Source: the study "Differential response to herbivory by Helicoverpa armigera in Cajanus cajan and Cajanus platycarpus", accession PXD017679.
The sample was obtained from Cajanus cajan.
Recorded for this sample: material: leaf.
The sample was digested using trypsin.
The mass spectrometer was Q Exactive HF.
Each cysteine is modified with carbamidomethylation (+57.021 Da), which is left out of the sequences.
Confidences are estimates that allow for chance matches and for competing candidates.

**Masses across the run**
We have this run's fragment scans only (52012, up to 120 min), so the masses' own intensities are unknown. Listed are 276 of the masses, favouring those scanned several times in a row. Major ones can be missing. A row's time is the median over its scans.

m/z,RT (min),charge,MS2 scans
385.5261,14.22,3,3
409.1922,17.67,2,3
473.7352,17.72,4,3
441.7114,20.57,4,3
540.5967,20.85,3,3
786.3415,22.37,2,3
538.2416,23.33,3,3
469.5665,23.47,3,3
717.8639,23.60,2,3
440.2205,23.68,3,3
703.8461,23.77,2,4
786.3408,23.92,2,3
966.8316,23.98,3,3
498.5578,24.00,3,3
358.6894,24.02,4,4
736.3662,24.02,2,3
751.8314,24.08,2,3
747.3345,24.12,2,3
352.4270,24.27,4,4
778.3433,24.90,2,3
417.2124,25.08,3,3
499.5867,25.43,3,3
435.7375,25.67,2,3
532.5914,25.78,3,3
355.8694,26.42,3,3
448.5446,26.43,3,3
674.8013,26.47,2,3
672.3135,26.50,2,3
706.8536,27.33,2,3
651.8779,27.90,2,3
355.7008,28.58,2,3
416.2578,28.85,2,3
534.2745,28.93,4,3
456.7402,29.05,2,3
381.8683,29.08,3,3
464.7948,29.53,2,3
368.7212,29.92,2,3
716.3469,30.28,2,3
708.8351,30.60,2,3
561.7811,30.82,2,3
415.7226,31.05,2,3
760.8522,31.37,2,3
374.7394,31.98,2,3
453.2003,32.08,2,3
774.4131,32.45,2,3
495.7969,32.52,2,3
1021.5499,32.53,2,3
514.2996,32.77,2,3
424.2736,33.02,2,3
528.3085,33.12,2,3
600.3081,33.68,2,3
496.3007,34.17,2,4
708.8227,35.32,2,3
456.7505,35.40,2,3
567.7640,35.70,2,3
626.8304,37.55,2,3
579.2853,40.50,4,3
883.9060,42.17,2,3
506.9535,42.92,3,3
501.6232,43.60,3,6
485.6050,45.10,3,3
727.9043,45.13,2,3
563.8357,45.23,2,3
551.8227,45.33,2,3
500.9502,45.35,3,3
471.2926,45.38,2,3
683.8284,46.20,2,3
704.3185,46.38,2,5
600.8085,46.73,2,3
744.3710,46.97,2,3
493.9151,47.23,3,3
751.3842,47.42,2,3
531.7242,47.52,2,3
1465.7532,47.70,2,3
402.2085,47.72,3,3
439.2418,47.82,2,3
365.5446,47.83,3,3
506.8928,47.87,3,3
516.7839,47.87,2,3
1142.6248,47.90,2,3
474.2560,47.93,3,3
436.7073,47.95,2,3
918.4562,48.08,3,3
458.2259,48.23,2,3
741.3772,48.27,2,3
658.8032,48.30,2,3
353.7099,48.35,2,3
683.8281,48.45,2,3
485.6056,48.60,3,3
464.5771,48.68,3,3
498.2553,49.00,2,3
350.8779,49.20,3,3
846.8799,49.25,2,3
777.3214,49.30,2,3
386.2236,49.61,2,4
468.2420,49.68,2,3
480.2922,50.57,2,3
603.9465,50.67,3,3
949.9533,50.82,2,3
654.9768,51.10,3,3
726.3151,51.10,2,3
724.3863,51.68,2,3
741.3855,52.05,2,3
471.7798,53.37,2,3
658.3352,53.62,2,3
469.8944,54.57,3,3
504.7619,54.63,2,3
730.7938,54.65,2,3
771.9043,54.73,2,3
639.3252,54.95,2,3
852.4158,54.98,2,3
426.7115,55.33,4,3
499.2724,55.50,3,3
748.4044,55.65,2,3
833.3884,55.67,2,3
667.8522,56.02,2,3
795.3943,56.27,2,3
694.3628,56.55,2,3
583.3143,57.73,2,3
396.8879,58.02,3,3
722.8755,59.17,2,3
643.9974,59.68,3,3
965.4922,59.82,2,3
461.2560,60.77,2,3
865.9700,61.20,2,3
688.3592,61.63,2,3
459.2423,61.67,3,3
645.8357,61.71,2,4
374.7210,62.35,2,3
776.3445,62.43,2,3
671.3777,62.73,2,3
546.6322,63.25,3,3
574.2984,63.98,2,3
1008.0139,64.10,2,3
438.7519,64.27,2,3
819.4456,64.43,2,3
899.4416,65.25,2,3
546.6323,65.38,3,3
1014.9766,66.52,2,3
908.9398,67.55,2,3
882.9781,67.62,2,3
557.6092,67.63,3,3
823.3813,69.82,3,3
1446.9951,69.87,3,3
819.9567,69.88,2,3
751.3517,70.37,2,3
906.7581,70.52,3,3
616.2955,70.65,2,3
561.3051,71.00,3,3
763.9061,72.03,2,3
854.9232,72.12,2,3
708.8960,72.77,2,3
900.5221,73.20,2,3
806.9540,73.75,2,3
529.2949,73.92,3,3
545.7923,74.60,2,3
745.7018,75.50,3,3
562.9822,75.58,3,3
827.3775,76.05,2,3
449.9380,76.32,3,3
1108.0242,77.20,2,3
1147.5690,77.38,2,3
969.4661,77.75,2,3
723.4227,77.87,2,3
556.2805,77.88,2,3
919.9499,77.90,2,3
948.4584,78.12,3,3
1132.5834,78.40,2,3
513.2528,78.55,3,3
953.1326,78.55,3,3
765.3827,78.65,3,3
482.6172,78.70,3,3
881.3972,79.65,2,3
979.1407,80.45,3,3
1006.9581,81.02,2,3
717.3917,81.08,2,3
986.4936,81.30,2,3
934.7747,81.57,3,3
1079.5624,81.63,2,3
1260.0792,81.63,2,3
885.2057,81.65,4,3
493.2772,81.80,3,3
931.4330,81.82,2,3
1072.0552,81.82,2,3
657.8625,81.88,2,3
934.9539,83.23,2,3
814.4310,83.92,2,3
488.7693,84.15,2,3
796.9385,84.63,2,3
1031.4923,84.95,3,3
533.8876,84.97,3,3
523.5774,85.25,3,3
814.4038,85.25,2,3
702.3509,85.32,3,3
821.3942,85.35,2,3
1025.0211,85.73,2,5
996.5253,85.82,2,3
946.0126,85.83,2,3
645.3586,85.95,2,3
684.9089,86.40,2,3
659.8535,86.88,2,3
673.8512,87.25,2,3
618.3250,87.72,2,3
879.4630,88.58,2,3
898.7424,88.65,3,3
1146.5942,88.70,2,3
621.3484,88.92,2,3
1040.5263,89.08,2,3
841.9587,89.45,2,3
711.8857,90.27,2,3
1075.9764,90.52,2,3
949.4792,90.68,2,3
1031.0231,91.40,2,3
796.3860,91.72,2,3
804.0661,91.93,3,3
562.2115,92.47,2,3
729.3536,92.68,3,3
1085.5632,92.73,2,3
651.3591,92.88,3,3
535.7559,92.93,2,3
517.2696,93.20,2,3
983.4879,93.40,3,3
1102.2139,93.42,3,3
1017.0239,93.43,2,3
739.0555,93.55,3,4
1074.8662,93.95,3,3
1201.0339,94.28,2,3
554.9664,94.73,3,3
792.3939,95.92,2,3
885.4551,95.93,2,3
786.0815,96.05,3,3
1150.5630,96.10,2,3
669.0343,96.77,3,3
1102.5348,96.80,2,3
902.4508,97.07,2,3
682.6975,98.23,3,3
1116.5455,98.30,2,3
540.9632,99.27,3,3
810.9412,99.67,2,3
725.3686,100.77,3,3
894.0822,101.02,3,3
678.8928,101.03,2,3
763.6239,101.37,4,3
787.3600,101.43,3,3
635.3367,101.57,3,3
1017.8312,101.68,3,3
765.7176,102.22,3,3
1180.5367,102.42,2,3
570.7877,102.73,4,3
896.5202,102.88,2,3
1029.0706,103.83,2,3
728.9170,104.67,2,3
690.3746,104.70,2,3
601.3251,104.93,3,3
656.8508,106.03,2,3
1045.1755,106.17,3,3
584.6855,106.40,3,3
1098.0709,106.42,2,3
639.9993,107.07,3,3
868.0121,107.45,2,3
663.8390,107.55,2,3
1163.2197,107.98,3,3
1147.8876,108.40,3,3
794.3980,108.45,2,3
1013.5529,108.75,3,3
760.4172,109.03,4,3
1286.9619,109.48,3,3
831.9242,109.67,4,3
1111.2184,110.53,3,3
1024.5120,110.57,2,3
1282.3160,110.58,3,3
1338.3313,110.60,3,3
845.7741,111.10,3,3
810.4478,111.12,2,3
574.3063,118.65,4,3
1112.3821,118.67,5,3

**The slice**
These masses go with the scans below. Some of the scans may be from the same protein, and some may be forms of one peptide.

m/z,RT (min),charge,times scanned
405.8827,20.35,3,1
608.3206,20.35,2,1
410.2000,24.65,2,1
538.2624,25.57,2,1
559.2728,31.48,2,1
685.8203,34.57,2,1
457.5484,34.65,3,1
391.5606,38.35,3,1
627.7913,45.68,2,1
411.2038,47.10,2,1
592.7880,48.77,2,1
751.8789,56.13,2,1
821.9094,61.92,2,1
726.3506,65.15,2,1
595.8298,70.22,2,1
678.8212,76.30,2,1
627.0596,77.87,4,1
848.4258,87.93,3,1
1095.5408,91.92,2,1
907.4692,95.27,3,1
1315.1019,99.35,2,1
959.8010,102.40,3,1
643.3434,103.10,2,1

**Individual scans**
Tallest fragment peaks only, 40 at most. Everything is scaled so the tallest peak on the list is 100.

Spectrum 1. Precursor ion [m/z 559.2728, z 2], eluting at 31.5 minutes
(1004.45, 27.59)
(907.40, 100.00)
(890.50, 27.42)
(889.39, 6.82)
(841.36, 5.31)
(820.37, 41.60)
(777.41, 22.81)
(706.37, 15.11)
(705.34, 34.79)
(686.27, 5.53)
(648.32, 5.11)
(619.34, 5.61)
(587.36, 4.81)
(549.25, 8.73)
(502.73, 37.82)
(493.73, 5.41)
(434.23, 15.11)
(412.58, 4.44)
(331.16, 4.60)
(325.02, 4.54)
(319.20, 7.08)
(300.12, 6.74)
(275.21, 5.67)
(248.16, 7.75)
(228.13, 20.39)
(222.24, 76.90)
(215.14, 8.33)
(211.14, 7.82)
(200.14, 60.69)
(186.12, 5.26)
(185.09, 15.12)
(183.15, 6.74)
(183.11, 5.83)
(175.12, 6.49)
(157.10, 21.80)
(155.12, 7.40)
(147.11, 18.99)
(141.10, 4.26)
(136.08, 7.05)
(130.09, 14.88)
Matches: {"IPSDGVDDATK": "firm"}
From: SLH domain-containing protein (KK1_011625, A0A151TEB7)
Assignments: y(1)-NH3 at 130.09, y(1) at 147.11, int(GV) at 157.10, a(2) at 183.15, int(PS) at 185.09, b(2) at 211.14, y(2) at 248.16, int(PSD) at 300.12, y(3) at 319.20, y(4) at 434.23, y(10)-H2O 2+ at 493.73, y(10) 2+ at 502.73, y(5) at 549.25, y(6) at 648.32, y(7) at 705.34, y(8) at 820.37, y(9)-H2O at 889.39, y(9) at 907.40, y(10) at 1004.45
Likely also present: NILASASADKK [z=2] - b(2) at 228.13, y(2) at 275.21, y(6) at 619.34, y(7) at 706.37, y(8) at 777.41, y(9) at 890.50

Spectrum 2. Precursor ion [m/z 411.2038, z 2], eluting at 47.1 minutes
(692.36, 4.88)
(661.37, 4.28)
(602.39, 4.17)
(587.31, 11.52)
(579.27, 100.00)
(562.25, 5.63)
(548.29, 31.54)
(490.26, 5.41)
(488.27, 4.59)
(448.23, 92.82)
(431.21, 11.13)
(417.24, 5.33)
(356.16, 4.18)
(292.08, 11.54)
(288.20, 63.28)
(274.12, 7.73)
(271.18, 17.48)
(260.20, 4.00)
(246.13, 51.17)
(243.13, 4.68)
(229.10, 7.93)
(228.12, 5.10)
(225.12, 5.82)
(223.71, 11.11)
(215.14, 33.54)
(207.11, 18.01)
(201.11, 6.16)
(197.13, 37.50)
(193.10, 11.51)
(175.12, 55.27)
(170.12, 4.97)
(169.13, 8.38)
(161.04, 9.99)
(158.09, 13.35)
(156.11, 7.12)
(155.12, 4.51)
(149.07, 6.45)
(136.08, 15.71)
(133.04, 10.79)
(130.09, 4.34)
Matches: {"CLCGALK": "tentative"}
From: Histone-lysine N-methyltransferase ASHH1 (KK1_027646, A0A151S730), if the peptide is right
Assignments: y(1)-NH3 at 130.09, a(1) at 133.04, a(2) at 246.13, y(2) at 260.20, b(2) at 274.12, y(5) at 548.29, y(6) at 661.37

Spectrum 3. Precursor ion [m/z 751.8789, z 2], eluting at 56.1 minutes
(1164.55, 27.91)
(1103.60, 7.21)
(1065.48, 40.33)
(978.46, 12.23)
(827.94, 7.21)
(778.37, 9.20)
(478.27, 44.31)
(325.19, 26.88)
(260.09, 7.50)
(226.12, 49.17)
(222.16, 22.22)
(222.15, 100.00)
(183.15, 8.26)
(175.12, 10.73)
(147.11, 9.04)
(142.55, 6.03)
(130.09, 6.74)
Matches: {"IPQVSAEGNEPSFK": "good"}
From: SLH domain-containing protein (KK1_011625, A0A151TEB7)
Assignments: y(1)-NH3 at 130.09, y(1) at 147.11, a(2) at 183.15, int(PQ) at 226.12, int(PQV) at 325.19, y(4) at 478.27, y(7) at 778.37, y(9) at 978.46, y(10) at 1065.48, y(11) at 1164.55

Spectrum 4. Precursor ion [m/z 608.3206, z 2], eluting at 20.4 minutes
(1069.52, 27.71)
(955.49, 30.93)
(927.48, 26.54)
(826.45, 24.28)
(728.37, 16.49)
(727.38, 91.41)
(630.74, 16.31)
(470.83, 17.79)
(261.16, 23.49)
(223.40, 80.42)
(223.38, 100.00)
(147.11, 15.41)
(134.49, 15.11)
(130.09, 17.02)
Matches: {"LREQAEVENK": "good"}
From: SLH domain-containing protein (KK1_011625, A0A151TEB7)
Assignments: y(1)-NH3 at 130.09, y(1) at 147.11, y(2) at 261.16, b(6) at 727.38, b(7) at 826.45, b(8) at 955.49, b(9) at 1069.52

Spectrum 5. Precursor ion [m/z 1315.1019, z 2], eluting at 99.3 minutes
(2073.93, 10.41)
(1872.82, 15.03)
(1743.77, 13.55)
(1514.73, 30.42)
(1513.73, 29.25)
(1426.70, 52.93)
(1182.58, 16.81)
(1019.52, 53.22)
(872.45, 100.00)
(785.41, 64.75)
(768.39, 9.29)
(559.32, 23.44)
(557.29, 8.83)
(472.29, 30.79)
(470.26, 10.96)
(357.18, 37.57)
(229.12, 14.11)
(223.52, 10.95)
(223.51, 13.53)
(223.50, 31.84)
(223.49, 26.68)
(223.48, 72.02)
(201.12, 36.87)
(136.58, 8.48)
Matches: {"DIQLSAEEDDSPFYFSPESPLSR": "firm"}
From: SLH domain-containing protein (KK1_011625, A0A151TEB7)
Assignments: a(2) at 201.12, b(2) at 229.12, b(3) at 357.18, b(4) at 470.26, y(4) at 472.29, b(5) at 557.29, y(5) at 559.32, y(7)-NH3 at 768.39, y(7) at 785.41, y(8) at 872.45, y(9) at 1019.52, y(10) at 1182.58, y(12) at 1426.70, y(13) at 1513.73, y(13) 13C at 1514.73, y(15) at 1743.77, y(16) at 1872.82

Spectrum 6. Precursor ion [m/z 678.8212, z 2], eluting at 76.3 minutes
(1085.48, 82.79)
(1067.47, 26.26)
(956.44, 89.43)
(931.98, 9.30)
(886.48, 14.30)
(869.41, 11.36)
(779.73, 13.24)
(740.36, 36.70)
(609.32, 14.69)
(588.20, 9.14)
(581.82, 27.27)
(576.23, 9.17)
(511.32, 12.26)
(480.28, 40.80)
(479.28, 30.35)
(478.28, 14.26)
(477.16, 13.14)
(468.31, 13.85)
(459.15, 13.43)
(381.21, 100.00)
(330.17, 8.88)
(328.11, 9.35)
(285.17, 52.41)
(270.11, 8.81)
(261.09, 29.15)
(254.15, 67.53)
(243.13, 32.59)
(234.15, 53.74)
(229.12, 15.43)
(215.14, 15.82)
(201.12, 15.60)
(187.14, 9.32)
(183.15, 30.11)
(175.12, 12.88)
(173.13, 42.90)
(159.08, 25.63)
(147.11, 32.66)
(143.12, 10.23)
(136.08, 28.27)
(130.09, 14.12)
Matches: {"ASIESEMEVFSK": "firm"}
From: SLH domain-containing protein (KK1_011625, A0A151TEB7)
Assignments: y(1)-NH3 at 130.09, y(1) at 147.11, b(2) at 159.08, int(SI-CO) at 173.13, int(SI) at 201.12, int(IE-CO) at 215.14, int(EV) at 229.12, y(2) at 234.15, int(IE) at 243.13, b(3)-H2O at 254.15, int(EM) at 261.09, int(SIE) at 330.17, y(3) at 381.21, int(ESEM) at 477.16, y(4) at 480.28, y(5) at 609.32, y(6) at 740.36, y(7) at 869.41, y(8) at 956.44, y(9)-H2O at 1067.47, y(9) at 1085.48

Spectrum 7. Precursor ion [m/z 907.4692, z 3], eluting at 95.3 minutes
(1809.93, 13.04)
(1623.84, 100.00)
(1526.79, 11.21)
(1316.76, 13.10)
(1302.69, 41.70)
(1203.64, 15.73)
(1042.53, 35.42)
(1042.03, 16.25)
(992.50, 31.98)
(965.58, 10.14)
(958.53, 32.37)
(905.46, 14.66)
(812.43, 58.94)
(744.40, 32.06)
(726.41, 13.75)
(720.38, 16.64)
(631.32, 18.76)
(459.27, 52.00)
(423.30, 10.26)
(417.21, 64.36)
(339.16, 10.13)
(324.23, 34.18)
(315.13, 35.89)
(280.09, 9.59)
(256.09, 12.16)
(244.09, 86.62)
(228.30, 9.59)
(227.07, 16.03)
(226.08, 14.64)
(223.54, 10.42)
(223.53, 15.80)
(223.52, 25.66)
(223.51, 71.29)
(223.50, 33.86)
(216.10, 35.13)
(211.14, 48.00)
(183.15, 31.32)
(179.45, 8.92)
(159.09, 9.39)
Matches: {"NEAPLLVSSWPSHGSSITIIGDNGLR": "firm"}
From: Geranylgeranyl transferase type-2 subunit alpha (KK1_010923, A0A151TX80)
Assignments: Imm-W at 159.09, int(PL-CO) at 183.15, int(PL) at 211.14, a(2) at 216.10, b(2)-H2O at 226.08, b(2)-NH3 at 227.07, b(2) at 244.09, b(3) at 315.13, int(PLL) at 324.23, int(PLLV) at 423.30, y(4) at 459.27, y(6) at 631.32, y(14) 2+ at 720.38, y(7) at 744.40, y(16) 2+ at 812.43, y(17) 2+ at 905.46, y(9) at 958.53, y(19) 2+ at 992.50, y(20) 2+ at 1042.03, y(20) 2+ 13C at 1042.53, y(23) 2+ at 1203.64, y(13) at 1302.69, y(15) at 1526.79, y(16) at 1623.84, y(17) at 1809.93

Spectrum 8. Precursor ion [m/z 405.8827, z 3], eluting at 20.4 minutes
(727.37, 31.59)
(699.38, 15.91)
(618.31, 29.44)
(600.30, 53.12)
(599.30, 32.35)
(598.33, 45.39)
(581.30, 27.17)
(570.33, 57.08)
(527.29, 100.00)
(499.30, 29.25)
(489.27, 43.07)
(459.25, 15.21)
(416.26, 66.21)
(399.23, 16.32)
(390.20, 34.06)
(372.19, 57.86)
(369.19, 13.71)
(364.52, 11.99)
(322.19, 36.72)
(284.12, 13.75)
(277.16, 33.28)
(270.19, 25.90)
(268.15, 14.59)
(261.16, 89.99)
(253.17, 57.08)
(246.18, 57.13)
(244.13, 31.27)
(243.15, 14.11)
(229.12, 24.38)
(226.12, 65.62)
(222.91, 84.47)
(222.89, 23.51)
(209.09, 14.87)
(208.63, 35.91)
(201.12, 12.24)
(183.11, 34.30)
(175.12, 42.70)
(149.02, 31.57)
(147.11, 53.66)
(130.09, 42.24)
The same neutral mass as scan 4, in a different charge state and at about the same time. Shared peaks include scan 4's b(6), y(1) and y(2).
Matches: {"LREQAEVENK": "firm"}
From: SLH domain-containing protein (KK1_011625, A0A151TEB7)
Assignments: y(1)-NH3 at 130.09, y(1) at 147.11, int(EV-CO) at 201.12, int(EV) at 229.12, y(2)-H2O at 243.15, y(2)-NH3 at 244.13, b(2)-NH3 at 253.17, y(2) at 261.16, b(2) at 270.19, y(3)-H2O at 372.19, y(3) at 390.20, b(3) at 399.23, y(4) at 489.27, a(4) at 499.30, b(4) at 527.29, a(5) at 570.33, b(5)-NH3 at 581.30, b(5) at 598.33, y(5)-H2O at 600.30, y(5) at 618.31, a(6) at 699.38, b(6) at 727.37

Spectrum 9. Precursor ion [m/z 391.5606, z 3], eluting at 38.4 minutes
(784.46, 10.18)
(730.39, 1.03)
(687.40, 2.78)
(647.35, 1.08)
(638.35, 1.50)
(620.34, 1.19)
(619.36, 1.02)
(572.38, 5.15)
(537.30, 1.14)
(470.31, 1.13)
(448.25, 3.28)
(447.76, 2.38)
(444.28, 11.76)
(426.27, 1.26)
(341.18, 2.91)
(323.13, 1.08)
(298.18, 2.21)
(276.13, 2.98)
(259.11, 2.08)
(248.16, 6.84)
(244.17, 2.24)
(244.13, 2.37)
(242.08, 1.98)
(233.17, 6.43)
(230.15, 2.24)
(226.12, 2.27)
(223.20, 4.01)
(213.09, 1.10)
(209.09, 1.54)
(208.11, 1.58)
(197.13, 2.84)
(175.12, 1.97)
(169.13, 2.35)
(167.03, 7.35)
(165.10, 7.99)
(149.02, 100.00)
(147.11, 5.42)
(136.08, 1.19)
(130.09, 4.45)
Matches: {"LFQPDKPVTK": "firm"}
From: SLH domain-containing protein (KK1_011625, A0A151TEB7)
Assignments: y(1)-NH3 at 130.09, y(1) at 147.11, y(2)-H2O at 230.15, a(2) at 233.17, y(2) at 248.16, int(PVT) at 298.18, int(PDK) at 341.18, y(4)-H2O at 426.27, y(4) at 444.28, y(8)-H2O 2+ at 447.76, y(8)-NH3 2+ at 448.25, int(PDKPV) at 537.30, y(5) at 572.38, int(PDKPVT) at 638.35, y(6) at 687.40, y(7) at 784.46

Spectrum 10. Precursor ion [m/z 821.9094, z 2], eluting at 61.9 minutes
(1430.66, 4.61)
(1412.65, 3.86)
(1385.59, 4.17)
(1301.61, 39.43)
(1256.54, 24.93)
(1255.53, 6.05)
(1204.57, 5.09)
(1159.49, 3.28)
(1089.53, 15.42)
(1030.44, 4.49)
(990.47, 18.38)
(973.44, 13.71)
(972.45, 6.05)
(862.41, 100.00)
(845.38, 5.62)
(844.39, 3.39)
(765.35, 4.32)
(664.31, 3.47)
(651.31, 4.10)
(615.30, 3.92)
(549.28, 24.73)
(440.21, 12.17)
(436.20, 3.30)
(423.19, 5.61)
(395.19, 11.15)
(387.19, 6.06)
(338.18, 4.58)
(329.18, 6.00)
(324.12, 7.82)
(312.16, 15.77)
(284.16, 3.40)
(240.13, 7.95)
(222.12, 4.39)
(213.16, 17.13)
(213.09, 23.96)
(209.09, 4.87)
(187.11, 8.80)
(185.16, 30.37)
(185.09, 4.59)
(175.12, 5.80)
Matches: {"VIEPDVQPTDLCTR": "firm"}
From: SLH domain-containing protein (KK1_011625, A0A151TEB7)
Assignments: y(1) at 175.12, int(PD-CO) at 185.09, a(2) at 185.16, int(PD) at 213.09, b(2) at 213.16, int(PDV) at 312.16, y(3) at 436.20, int(PDVQ) at 440.21, y(4) at 549.28, y(11) 2+ at 651.31, y(5) at 664.31, y(6) at 765.35, y(7)-NH3 at 845.38, y(7) at 862.41, y(8)-H2O at 972.45, y(8)-NH3 at 973.44, y(8) at 990.47, y(9) at 1089.53, y(10) at 1204.57, y(11) at 1301.61, y(12)-H2O at 1412.65, y(12) at 1430.66

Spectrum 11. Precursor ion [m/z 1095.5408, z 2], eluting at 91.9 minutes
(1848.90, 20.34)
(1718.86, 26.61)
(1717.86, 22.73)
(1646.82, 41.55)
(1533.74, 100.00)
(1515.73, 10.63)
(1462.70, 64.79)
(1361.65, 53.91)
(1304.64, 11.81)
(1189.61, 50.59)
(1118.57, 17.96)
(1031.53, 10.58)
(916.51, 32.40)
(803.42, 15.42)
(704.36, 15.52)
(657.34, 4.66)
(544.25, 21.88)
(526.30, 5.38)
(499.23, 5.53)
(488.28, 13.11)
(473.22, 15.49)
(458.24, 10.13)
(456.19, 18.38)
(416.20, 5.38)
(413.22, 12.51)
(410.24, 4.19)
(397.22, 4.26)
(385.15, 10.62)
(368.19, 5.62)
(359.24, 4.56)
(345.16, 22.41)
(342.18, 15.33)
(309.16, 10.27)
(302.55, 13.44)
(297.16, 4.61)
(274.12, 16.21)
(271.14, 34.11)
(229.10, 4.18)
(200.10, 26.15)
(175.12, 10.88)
Matches: {"AQAAMAIATGDASDIVSEELAR": "firm"}
From: SLH domain-containing protein (KK1_011625, A0A151TEB7)
Assignments: y(1) at 175.12, b(2) at 200.10, b(3) at 271.14, int(AAM) at 274.12, b(4) at 342.18, int(AAMA) at 345.16, y(3) at 359.24, b(5)-NH3 at 456.19, b(5) at 473.22, y(4) at 488.28, b(6) at 544.25, b(7) at 657.34, y(6) at 704.36, y(7) at 803.42, y(8) at 916.51, y(9) at 1031.53, y(10) at 1118.57, y(11) at 1189.61, y(12) at 1304.64, y(13) at 1361.65, y(14) at 1462.70, y(15)-H2O at 1515.73, y(15) at 1533.74, y(16) at 1646.82, y(17) at 1717.86, y(17) 13C at 1718.86, y(18) at 1848.90

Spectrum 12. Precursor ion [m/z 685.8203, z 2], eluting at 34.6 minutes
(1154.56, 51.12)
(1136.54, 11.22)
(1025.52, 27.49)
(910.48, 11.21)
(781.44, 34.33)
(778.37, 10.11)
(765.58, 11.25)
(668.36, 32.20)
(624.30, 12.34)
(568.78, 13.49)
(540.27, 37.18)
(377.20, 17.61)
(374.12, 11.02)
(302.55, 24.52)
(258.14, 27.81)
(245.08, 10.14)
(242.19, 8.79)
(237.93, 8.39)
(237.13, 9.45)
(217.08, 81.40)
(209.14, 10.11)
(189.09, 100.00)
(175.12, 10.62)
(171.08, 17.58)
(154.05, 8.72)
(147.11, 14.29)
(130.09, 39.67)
Matches: {"SEEDELKYTEK": "firm"}
From: Geranylgeranyl transferase type-2 subunit alpha (KK1_010923, A0A151TX80)
Assignments: y(1)-NH3 at 130.09, y(1) at 147.11, a(2) at 189.09, b(2) at 217.08, int(LK) at 242.19, int(ED) at 245.08, y(2)-H2O at 258.14, int(EED) at 374.12, y(3) at 377.20, y(4) at 540.27, y(9)-H2O 2+ at 568.78, y(5) at 668.36, y(6) at 781.44, y(7) at 910.48, y(8) at 1025.52, y(9)-H2O at 1136.54, y(9) at 1154.56

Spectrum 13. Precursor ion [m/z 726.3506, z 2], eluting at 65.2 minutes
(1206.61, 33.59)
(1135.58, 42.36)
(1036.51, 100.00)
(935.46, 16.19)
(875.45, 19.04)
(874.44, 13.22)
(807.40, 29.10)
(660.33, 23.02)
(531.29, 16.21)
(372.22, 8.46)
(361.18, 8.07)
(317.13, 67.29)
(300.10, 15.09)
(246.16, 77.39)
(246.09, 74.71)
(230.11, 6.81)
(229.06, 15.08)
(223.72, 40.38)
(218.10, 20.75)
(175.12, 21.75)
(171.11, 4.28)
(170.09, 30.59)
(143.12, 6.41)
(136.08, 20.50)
Matches: {"NMAVTQFEAVDAR": "firm"}
From: Aminopeptidase (KK1_018227, A0A151T9C7)
Assignments: int(AV-CO) at 143.12, int(AV) at 171.11, y(1) at 175.12, a(2) at 218.10, b(2)-NH3 at 229.06, int(TQ) at 230.11, b(2) at 246.09, y(2) at 246.16, b(3)-NH3 at 300.10, b(3) at 317.13, y(3) at 361.18, y(5) at 531.29, y(6) at 660.33, y(7) at 807.40, y(8) at 935.46, y(9) at 1036.51, y(10) at 1135.58, y(11) at 1206.61

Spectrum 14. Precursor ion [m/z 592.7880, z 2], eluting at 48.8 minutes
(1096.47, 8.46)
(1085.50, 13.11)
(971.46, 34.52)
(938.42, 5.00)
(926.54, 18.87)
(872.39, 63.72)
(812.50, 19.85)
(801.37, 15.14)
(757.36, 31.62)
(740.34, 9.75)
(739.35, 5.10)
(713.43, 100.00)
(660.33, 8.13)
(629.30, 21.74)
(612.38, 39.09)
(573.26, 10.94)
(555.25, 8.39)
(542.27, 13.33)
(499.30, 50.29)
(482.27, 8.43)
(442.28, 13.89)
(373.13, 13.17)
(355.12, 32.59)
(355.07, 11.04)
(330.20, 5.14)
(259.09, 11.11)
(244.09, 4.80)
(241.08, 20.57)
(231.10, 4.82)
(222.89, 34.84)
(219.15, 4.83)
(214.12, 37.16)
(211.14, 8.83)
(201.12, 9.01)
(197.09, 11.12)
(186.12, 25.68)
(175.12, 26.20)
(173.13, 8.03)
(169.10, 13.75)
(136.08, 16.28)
Matches: {"VNVDQSGFYR": "firm"}
From: Aminopeptidase (KK1_018227, A0A151T9C7)
Assignments: Imm-Y at 136.08, y(1) at 175.12, a(2) at 186.12, b(2)-NH3 at 197.09, b(2) at 214.12, y(4) at 542.27, y(5) at 629.30, y(6)-H2O at 739.35, y(6)-NH3 at 740.34, y(6) at 757.36, y(7) at 872.39, y(8) at 971.46, y(9) at 1085.50

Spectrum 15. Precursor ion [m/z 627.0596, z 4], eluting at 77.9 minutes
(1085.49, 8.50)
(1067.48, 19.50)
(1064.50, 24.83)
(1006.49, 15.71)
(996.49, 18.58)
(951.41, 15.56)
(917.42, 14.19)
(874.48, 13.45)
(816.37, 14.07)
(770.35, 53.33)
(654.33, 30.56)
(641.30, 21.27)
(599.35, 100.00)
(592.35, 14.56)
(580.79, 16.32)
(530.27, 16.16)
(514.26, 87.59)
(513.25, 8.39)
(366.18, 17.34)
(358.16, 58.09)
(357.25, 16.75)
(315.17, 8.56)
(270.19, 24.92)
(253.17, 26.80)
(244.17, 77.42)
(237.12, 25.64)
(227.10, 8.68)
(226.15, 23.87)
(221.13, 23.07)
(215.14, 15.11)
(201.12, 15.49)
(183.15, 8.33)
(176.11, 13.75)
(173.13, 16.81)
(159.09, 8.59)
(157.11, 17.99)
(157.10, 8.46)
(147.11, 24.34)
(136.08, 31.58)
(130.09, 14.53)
Matches: {"IDHFQELDSIFTADQNHHIPK": "firm"}
From: Geranylgeranyl transferase type-2 subunit alpha (KK1_010923, A0A151TX80)
Assignments: y(1)-NH3 at 130.09, y(1) at 147.11, a(2) at 201.12, y(2)-H2O at 226.15, y(2) at 244.17, y(3) at 357.25, int(ELD) at 358.16, b(3) at 366.18, b(4) at 513.25, y(9) 2+ at 530.27, y(10) 2+ at 580.79, b(5) at 641.30, y(11) 2+ at 654.33, b(6) at 770.35, b(9)-H2O at 1067.48, b(9) at 1085.49

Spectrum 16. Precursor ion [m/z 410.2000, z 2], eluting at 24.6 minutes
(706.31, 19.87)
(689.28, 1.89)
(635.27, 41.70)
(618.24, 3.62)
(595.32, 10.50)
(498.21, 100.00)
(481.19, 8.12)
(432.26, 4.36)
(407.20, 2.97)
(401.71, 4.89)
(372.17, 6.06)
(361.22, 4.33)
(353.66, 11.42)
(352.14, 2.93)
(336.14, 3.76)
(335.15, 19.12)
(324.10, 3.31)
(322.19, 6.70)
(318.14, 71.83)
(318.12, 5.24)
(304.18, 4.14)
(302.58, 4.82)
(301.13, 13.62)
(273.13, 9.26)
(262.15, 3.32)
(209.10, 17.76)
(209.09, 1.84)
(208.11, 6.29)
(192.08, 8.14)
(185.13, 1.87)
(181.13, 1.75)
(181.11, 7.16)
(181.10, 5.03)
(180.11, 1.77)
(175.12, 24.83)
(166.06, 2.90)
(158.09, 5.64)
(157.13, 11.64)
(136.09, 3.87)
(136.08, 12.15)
Matches: no peptide assigned

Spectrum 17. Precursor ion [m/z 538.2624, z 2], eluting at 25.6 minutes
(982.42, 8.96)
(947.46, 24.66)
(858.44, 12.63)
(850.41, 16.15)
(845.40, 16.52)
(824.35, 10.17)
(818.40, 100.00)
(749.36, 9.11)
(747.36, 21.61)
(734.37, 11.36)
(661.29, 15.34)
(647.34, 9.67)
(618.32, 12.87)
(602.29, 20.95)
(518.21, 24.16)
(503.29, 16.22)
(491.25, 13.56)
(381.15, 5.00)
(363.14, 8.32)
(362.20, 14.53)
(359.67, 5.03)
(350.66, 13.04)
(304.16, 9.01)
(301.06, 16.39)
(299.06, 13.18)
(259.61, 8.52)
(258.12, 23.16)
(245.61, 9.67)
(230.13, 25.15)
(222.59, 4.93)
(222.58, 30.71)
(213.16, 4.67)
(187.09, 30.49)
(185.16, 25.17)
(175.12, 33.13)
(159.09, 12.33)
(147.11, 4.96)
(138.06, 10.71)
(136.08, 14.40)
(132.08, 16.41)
Matches: {"AWAEDEAKR": "firm"}
From: SLH domain-containing protein (KK1_011625, A0A151TEB7)
Assignments: Imm-W at 159.09, y(1) at 175.12, a(2) at 230.13, b(2) at 258.12, y(4) at 503.29, y(5) at 618.32, y(6) at 747.36, y(7) at 818.40
Likely also present: LVQSGVESGAK [z=2] - y(1) at 147.11, b(2) at 213.16, y(4) at 362.20, y(5) at 491.25, y(7) at 647.34, y(8) at 734.37

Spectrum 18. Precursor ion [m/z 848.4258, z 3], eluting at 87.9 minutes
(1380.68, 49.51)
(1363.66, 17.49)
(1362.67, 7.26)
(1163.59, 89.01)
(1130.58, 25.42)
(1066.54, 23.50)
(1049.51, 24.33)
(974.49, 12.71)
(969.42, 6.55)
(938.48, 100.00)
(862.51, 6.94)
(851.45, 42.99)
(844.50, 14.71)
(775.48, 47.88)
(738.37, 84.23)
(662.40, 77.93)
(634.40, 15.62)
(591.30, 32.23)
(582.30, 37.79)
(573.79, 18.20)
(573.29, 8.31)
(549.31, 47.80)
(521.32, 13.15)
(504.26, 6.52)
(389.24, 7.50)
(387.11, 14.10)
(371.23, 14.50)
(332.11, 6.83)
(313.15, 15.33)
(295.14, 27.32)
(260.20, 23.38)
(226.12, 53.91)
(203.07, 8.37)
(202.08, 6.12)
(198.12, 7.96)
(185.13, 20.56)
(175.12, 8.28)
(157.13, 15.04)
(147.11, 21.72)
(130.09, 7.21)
Matches: {"LAVQHILSNSDSDPQSIFSDELK": "firm"}
From: Geranylgeranyl transferase type-2 subunit alpha (KK1_010923, A0A151TX80)
Assignments: y(1)-NH3 at 130.09, y(1) at 147.11, a(2) at 157.13, b(2) at 185.13, int(PQ-CO) at 198.12, int(SN) at 202.08, int(SD) at 203.07, int(PQ) at 226.12, y(2) at 260.20, int(PQS-H2O) at 295.14, int(PQS) at 313.15, int(SDE) at 332.11, y(3)-H2O at 371.23, y(3) at 389.24, y(4) at 504.26, a(5) at 521.32, b(5) at 549.31, y(5)-H2O at 573.29, y(10)-NH3 2+ at 573.79, y(10) 2+ at 582.30, y(5) at 591.30, a(6) at 634.40, b(6) at 662.40, y(6) at 738.37, b(7) at 775.48, b(8)-H2O at 844.50, y(7) at 851.45, b(8) at 862.51, y(8) at 938.48, y(9)-NH3 at 1049.51, y(9) at 1066.54, y(10) at 1163.59, b(13)-H2O at 1362.67, b(13)-NH3 at 1363.66, b(13) at 1380.68

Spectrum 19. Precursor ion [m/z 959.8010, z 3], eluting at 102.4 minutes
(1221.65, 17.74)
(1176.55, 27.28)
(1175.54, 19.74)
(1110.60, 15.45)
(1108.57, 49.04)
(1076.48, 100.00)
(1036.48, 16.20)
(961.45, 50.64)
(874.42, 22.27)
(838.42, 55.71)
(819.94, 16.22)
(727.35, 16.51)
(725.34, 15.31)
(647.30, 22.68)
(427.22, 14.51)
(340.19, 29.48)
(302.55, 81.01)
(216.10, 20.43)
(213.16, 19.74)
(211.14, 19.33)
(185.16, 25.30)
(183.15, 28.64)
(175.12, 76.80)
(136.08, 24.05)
Matches: {"LVFASESPVPLESENTVDSFNAYGFR via the M+2 peak": "good"}
From: SLH domain-containing protein (KK1_011625, A0A151TEB7)
Assignments: Imm-Y at 136.08, y(1) at 175.12, int(PL-CO) at 183.15, a(2) at 185.16, int(PL) at 211.14, b(2) at 213.16, int(NT) at 216.10, int(PLE) at 340.19, int(PLES) at 427.22, y(6) at 727.35, y(7) at 874.42, y(8) at 961.45, y(9) at 1076.48, y(10) at 1175.54, y(10) 13C at 1176.55

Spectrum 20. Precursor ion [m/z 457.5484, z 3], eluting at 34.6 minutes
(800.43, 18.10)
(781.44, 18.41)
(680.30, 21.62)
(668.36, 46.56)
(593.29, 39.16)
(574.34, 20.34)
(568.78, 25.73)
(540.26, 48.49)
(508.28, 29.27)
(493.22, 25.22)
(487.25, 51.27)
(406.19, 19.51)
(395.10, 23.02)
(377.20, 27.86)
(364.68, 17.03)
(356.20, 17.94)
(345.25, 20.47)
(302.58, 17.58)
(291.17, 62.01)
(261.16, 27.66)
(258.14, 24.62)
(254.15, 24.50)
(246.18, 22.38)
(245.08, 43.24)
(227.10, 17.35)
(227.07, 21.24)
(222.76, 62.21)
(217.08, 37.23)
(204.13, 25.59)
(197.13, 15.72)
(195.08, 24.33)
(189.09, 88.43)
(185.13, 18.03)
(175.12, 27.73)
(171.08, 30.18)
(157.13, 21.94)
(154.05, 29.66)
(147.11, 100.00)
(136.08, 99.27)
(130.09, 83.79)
The same neutral mass as scan 12, in a different charge state and at about the same time. Recurring here: that scan's b(2), y(1), y(3), y(4), y(5) and y(6).
Matches: {"SEEDELKYTEK": "firm"}
From: Geranylgeranyl transferase type-2 subunit alpha (KK1_010923, A0A151TX80)
Assignments: y(1)-NH3 at 130.09, Imm-Y at 136.08, y(1) at 147.11, a(2) at 189.09, b(2) at 217.08, int(ED-H2O) at 227.07, int(ED) at 245.08, y(2)-H2O at 258.14, y(3) at 377.20, y(4) at 540.26, y(9)-H2O 2+ at 568.78, y(5) at 668.36, y(6) at 781.44

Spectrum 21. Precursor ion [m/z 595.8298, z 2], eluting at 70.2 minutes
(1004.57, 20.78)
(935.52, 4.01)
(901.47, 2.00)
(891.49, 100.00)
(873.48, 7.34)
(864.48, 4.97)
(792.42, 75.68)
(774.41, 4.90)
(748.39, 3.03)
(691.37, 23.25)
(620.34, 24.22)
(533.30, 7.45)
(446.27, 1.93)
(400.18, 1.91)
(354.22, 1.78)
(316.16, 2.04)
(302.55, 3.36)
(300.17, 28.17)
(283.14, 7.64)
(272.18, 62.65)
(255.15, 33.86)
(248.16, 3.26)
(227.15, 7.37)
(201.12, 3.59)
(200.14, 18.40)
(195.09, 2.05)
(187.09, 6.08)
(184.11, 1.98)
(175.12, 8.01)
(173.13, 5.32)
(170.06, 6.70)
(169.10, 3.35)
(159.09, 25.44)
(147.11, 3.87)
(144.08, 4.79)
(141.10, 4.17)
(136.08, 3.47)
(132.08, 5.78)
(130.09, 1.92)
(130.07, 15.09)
Matches: {"WLVTASSALSR": "firm"}
From: SLH domain-containing protein (KK1_011625, A0A151TEB7)
Assignments: Imm-W at 159.09, int(VT-CO) at 173.13, y(1) at 175.12, int(VT) at 201.12, a(2) at 272.18, b(2) at 300.17, y(4) at 446.27, y(5) at 533.30, y(6) at 620.34, y(7) at 691.37, y(8)-H2O at 774.41, y(8) at 792.42, y(9)-H2O at 873.48, y(9) at 891.49, y(10) at 1004.57

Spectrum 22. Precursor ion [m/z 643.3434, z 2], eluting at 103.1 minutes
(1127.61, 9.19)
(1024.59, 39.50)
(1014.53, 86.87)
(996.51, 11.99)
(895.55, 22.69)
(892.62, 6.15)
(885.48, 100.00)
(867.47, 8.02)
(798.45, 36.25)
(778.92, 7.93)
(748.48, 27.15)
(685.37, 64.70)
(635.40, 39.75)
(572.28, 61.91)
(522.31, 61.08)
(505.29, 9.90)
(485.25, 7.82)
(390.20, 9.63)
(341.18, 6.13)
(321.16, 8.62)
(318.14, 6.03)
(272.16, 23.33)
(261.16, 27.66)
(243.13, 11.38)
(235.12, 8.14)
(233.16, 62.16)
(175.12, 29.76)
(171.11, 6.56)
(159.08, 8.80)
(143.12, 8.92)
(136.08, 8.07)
Matches: {"TGLESLLSFYR": "firm"}
From: Aminopeptidase (KK1_018227, A0A151T9C7)
Assignments: Imm-Y at 136.08, int(GL-CO) at 143.12, b(2) at 159.08, int(GL) at 171.11, y(1) at 175.12, int(LE) at 243.13, b(3) at 272.16, y(2)-NH3 at 321.16, y(3) at 485.25, y(4) at 572.28, y(5) at 685.37, y(6) at 798.45, y(7)-H2O at 867.47, y(7) at 885.48, y(8)-H2O at 996.51, y(8) at 1014.53, y(9) at 1127.61

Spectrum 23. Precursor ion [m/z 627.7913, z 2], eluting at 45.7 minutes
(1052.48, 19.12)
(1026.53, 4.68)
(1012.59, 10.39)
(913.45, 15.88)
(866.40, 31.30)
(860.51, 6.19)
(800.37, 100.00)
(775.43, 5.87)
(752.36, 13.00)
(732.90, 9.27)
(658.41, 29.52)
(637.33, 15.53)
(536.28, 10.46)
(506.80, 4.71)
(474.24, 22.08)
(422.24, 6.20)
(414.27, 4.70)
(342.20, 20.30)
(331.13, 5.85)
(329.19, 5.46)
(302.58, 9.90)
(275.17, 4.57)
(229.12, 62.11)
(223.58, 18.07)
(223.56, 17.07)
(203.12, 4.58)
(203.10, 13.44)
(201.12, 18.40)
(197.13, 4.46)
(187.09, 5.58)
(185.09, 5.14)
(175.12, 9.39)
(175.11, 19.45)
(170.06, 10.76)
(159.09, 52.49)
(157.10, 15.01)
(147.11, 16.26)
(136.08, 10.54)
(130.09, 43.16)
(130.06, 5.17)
Matches: {"TTWNDTNFQK": "firm"}
From: Geranylgeranyl transferase type-2 subunit alpha (KK1_010923, A0A151TX80)
Assignments: y(1)-NH3 at 130.09, y(1) at 147.11, Imm-W at 159.09, a(2) at 175.11, b(2)-H2O at 185.09, b(2) at 203.10, y(2) at 275.17, int(NDT) at 331.13, y(3) at 422.24, y(4) at 536.28, y(5) at 637.33, y(6) at 752.36, y(7) at 866.40, y(8) at 1052.48

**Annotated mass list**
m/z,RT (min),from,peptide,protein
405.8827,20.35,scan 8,LREQAEVENK,SLH domain-containing protein (A0A151TEB7)
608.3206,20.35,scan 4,LREQAEVENK,SLH domain-containing protein (A0A151TEB7)
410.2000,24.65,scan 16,unlabelled,-
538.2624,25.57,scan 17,AWAEDEAKR,SLH domain-containing protein (A0A151TEB7)
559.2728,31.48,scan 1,IPSDGVDDATK,SLH domain-containing protein (A0A151TEB7)
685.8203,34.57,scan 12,SEEDELKYTEK,Geranylgeranyl transferase type-2 subunit alpha (A0A151TX80)
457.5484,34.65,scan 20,SEEDELKYTEK,Geranylgeranyl transferase type-2 subunit alpha (A0A151TX80)
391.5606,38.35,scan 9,LFQPDKPVTK,SLH domain-containing protein (A0A151TEB7)
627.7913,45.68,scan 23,TTWNDTNFQK,Geranylgeranyl transferase type-2 subunit alpha (A0A151TX80)
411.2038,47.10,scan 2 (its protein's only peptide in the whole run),CLCGALK (only a guess),"Histone-lysine N-methyltransferase ASHH1 (A0A151S730), if the peptide is right (rests on one peptide)"
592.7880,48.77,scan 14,VNVDQSGFYR,Aminopeptidase (A0A151T9C7)
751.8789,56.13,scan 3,IPQVSAEGNEPSFK,SLH domain-containing protein (A0A151TEB7)
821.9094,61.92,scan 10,VIEPDVQPTDLCTR,SLH domain-containing protein (A0A151TEB7)
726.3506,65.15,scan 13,NMAVTQFEAVDAR,Aminopeptidase (A0A151T9C7)
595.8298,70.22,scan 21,WLVTASSALSR,SLH domain-containing protein (A0A151TEB7)
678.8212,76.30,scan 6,ASIESEMEVFSK,SLH domain-containing protein (A0A151TEB7)
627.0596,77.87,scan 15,IDHFQELDSIFTADQNHHIPK,Geranylgeranyl transferase type-2 subunit alpha (A0A151TX80)
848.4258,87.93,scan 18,LAVQHILSNSDSDPQSIFSDELK,Geranylgeranyl transferase type-2 subunit alpha (A0A151TX80)
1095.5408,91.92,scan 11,AQAAMAIATGDASDIVSEELAR,SLH domain-containing protein (A0A151TEB7)
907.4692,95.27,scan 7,NEAPLLVSSWPSHGSSITIIGDNGLR,Geranylgeranyl transferase type-2 subunit alpha (A0A151TX80)
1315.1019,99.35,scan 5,DIQLSAEEDDSPFYFSPESPLSR,SLH domain-containing protein (A0A151TEB7)
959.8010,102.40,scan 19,LVFASESPVPLESENTVDSFNAYGFR via the M+2 peak,SLH domain-containing protein (A0A151TEB7)
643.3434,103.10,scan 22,TGLESLLSFYR,Aminopeptidase (A0A151T9C7)

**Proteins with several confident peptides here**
- Scans 1, 3, 4, 5, 6, 8, 9, 10, 11, 17, 19 and 21: 11 peptides of SLH domain-containing protein (KK1_011625, A0A151TEB7). These scans cover residues 192-202, 220-245, 360-373, 464-477, 483-493, 543-565, 629-660, 733-744, 773-782 and 803-811 of its 969 residues.
- Scans 7, 12, 15, 18, 20 and 23: 5 peptides of Geranylgeranyl transferase type-2 subunit alpha (KK1_010923, A0A151TX80). These scans cover residues 86-108, 172-182, 253-278 and 405-435 of its 710 residues.
- Scans 13, 14 and 22: 3 peptides of Aminopeptidase (KK1_018227, A0A151T9C7). These scans cover residues 133-145, 547-556 and 731-741 of its 888 residues.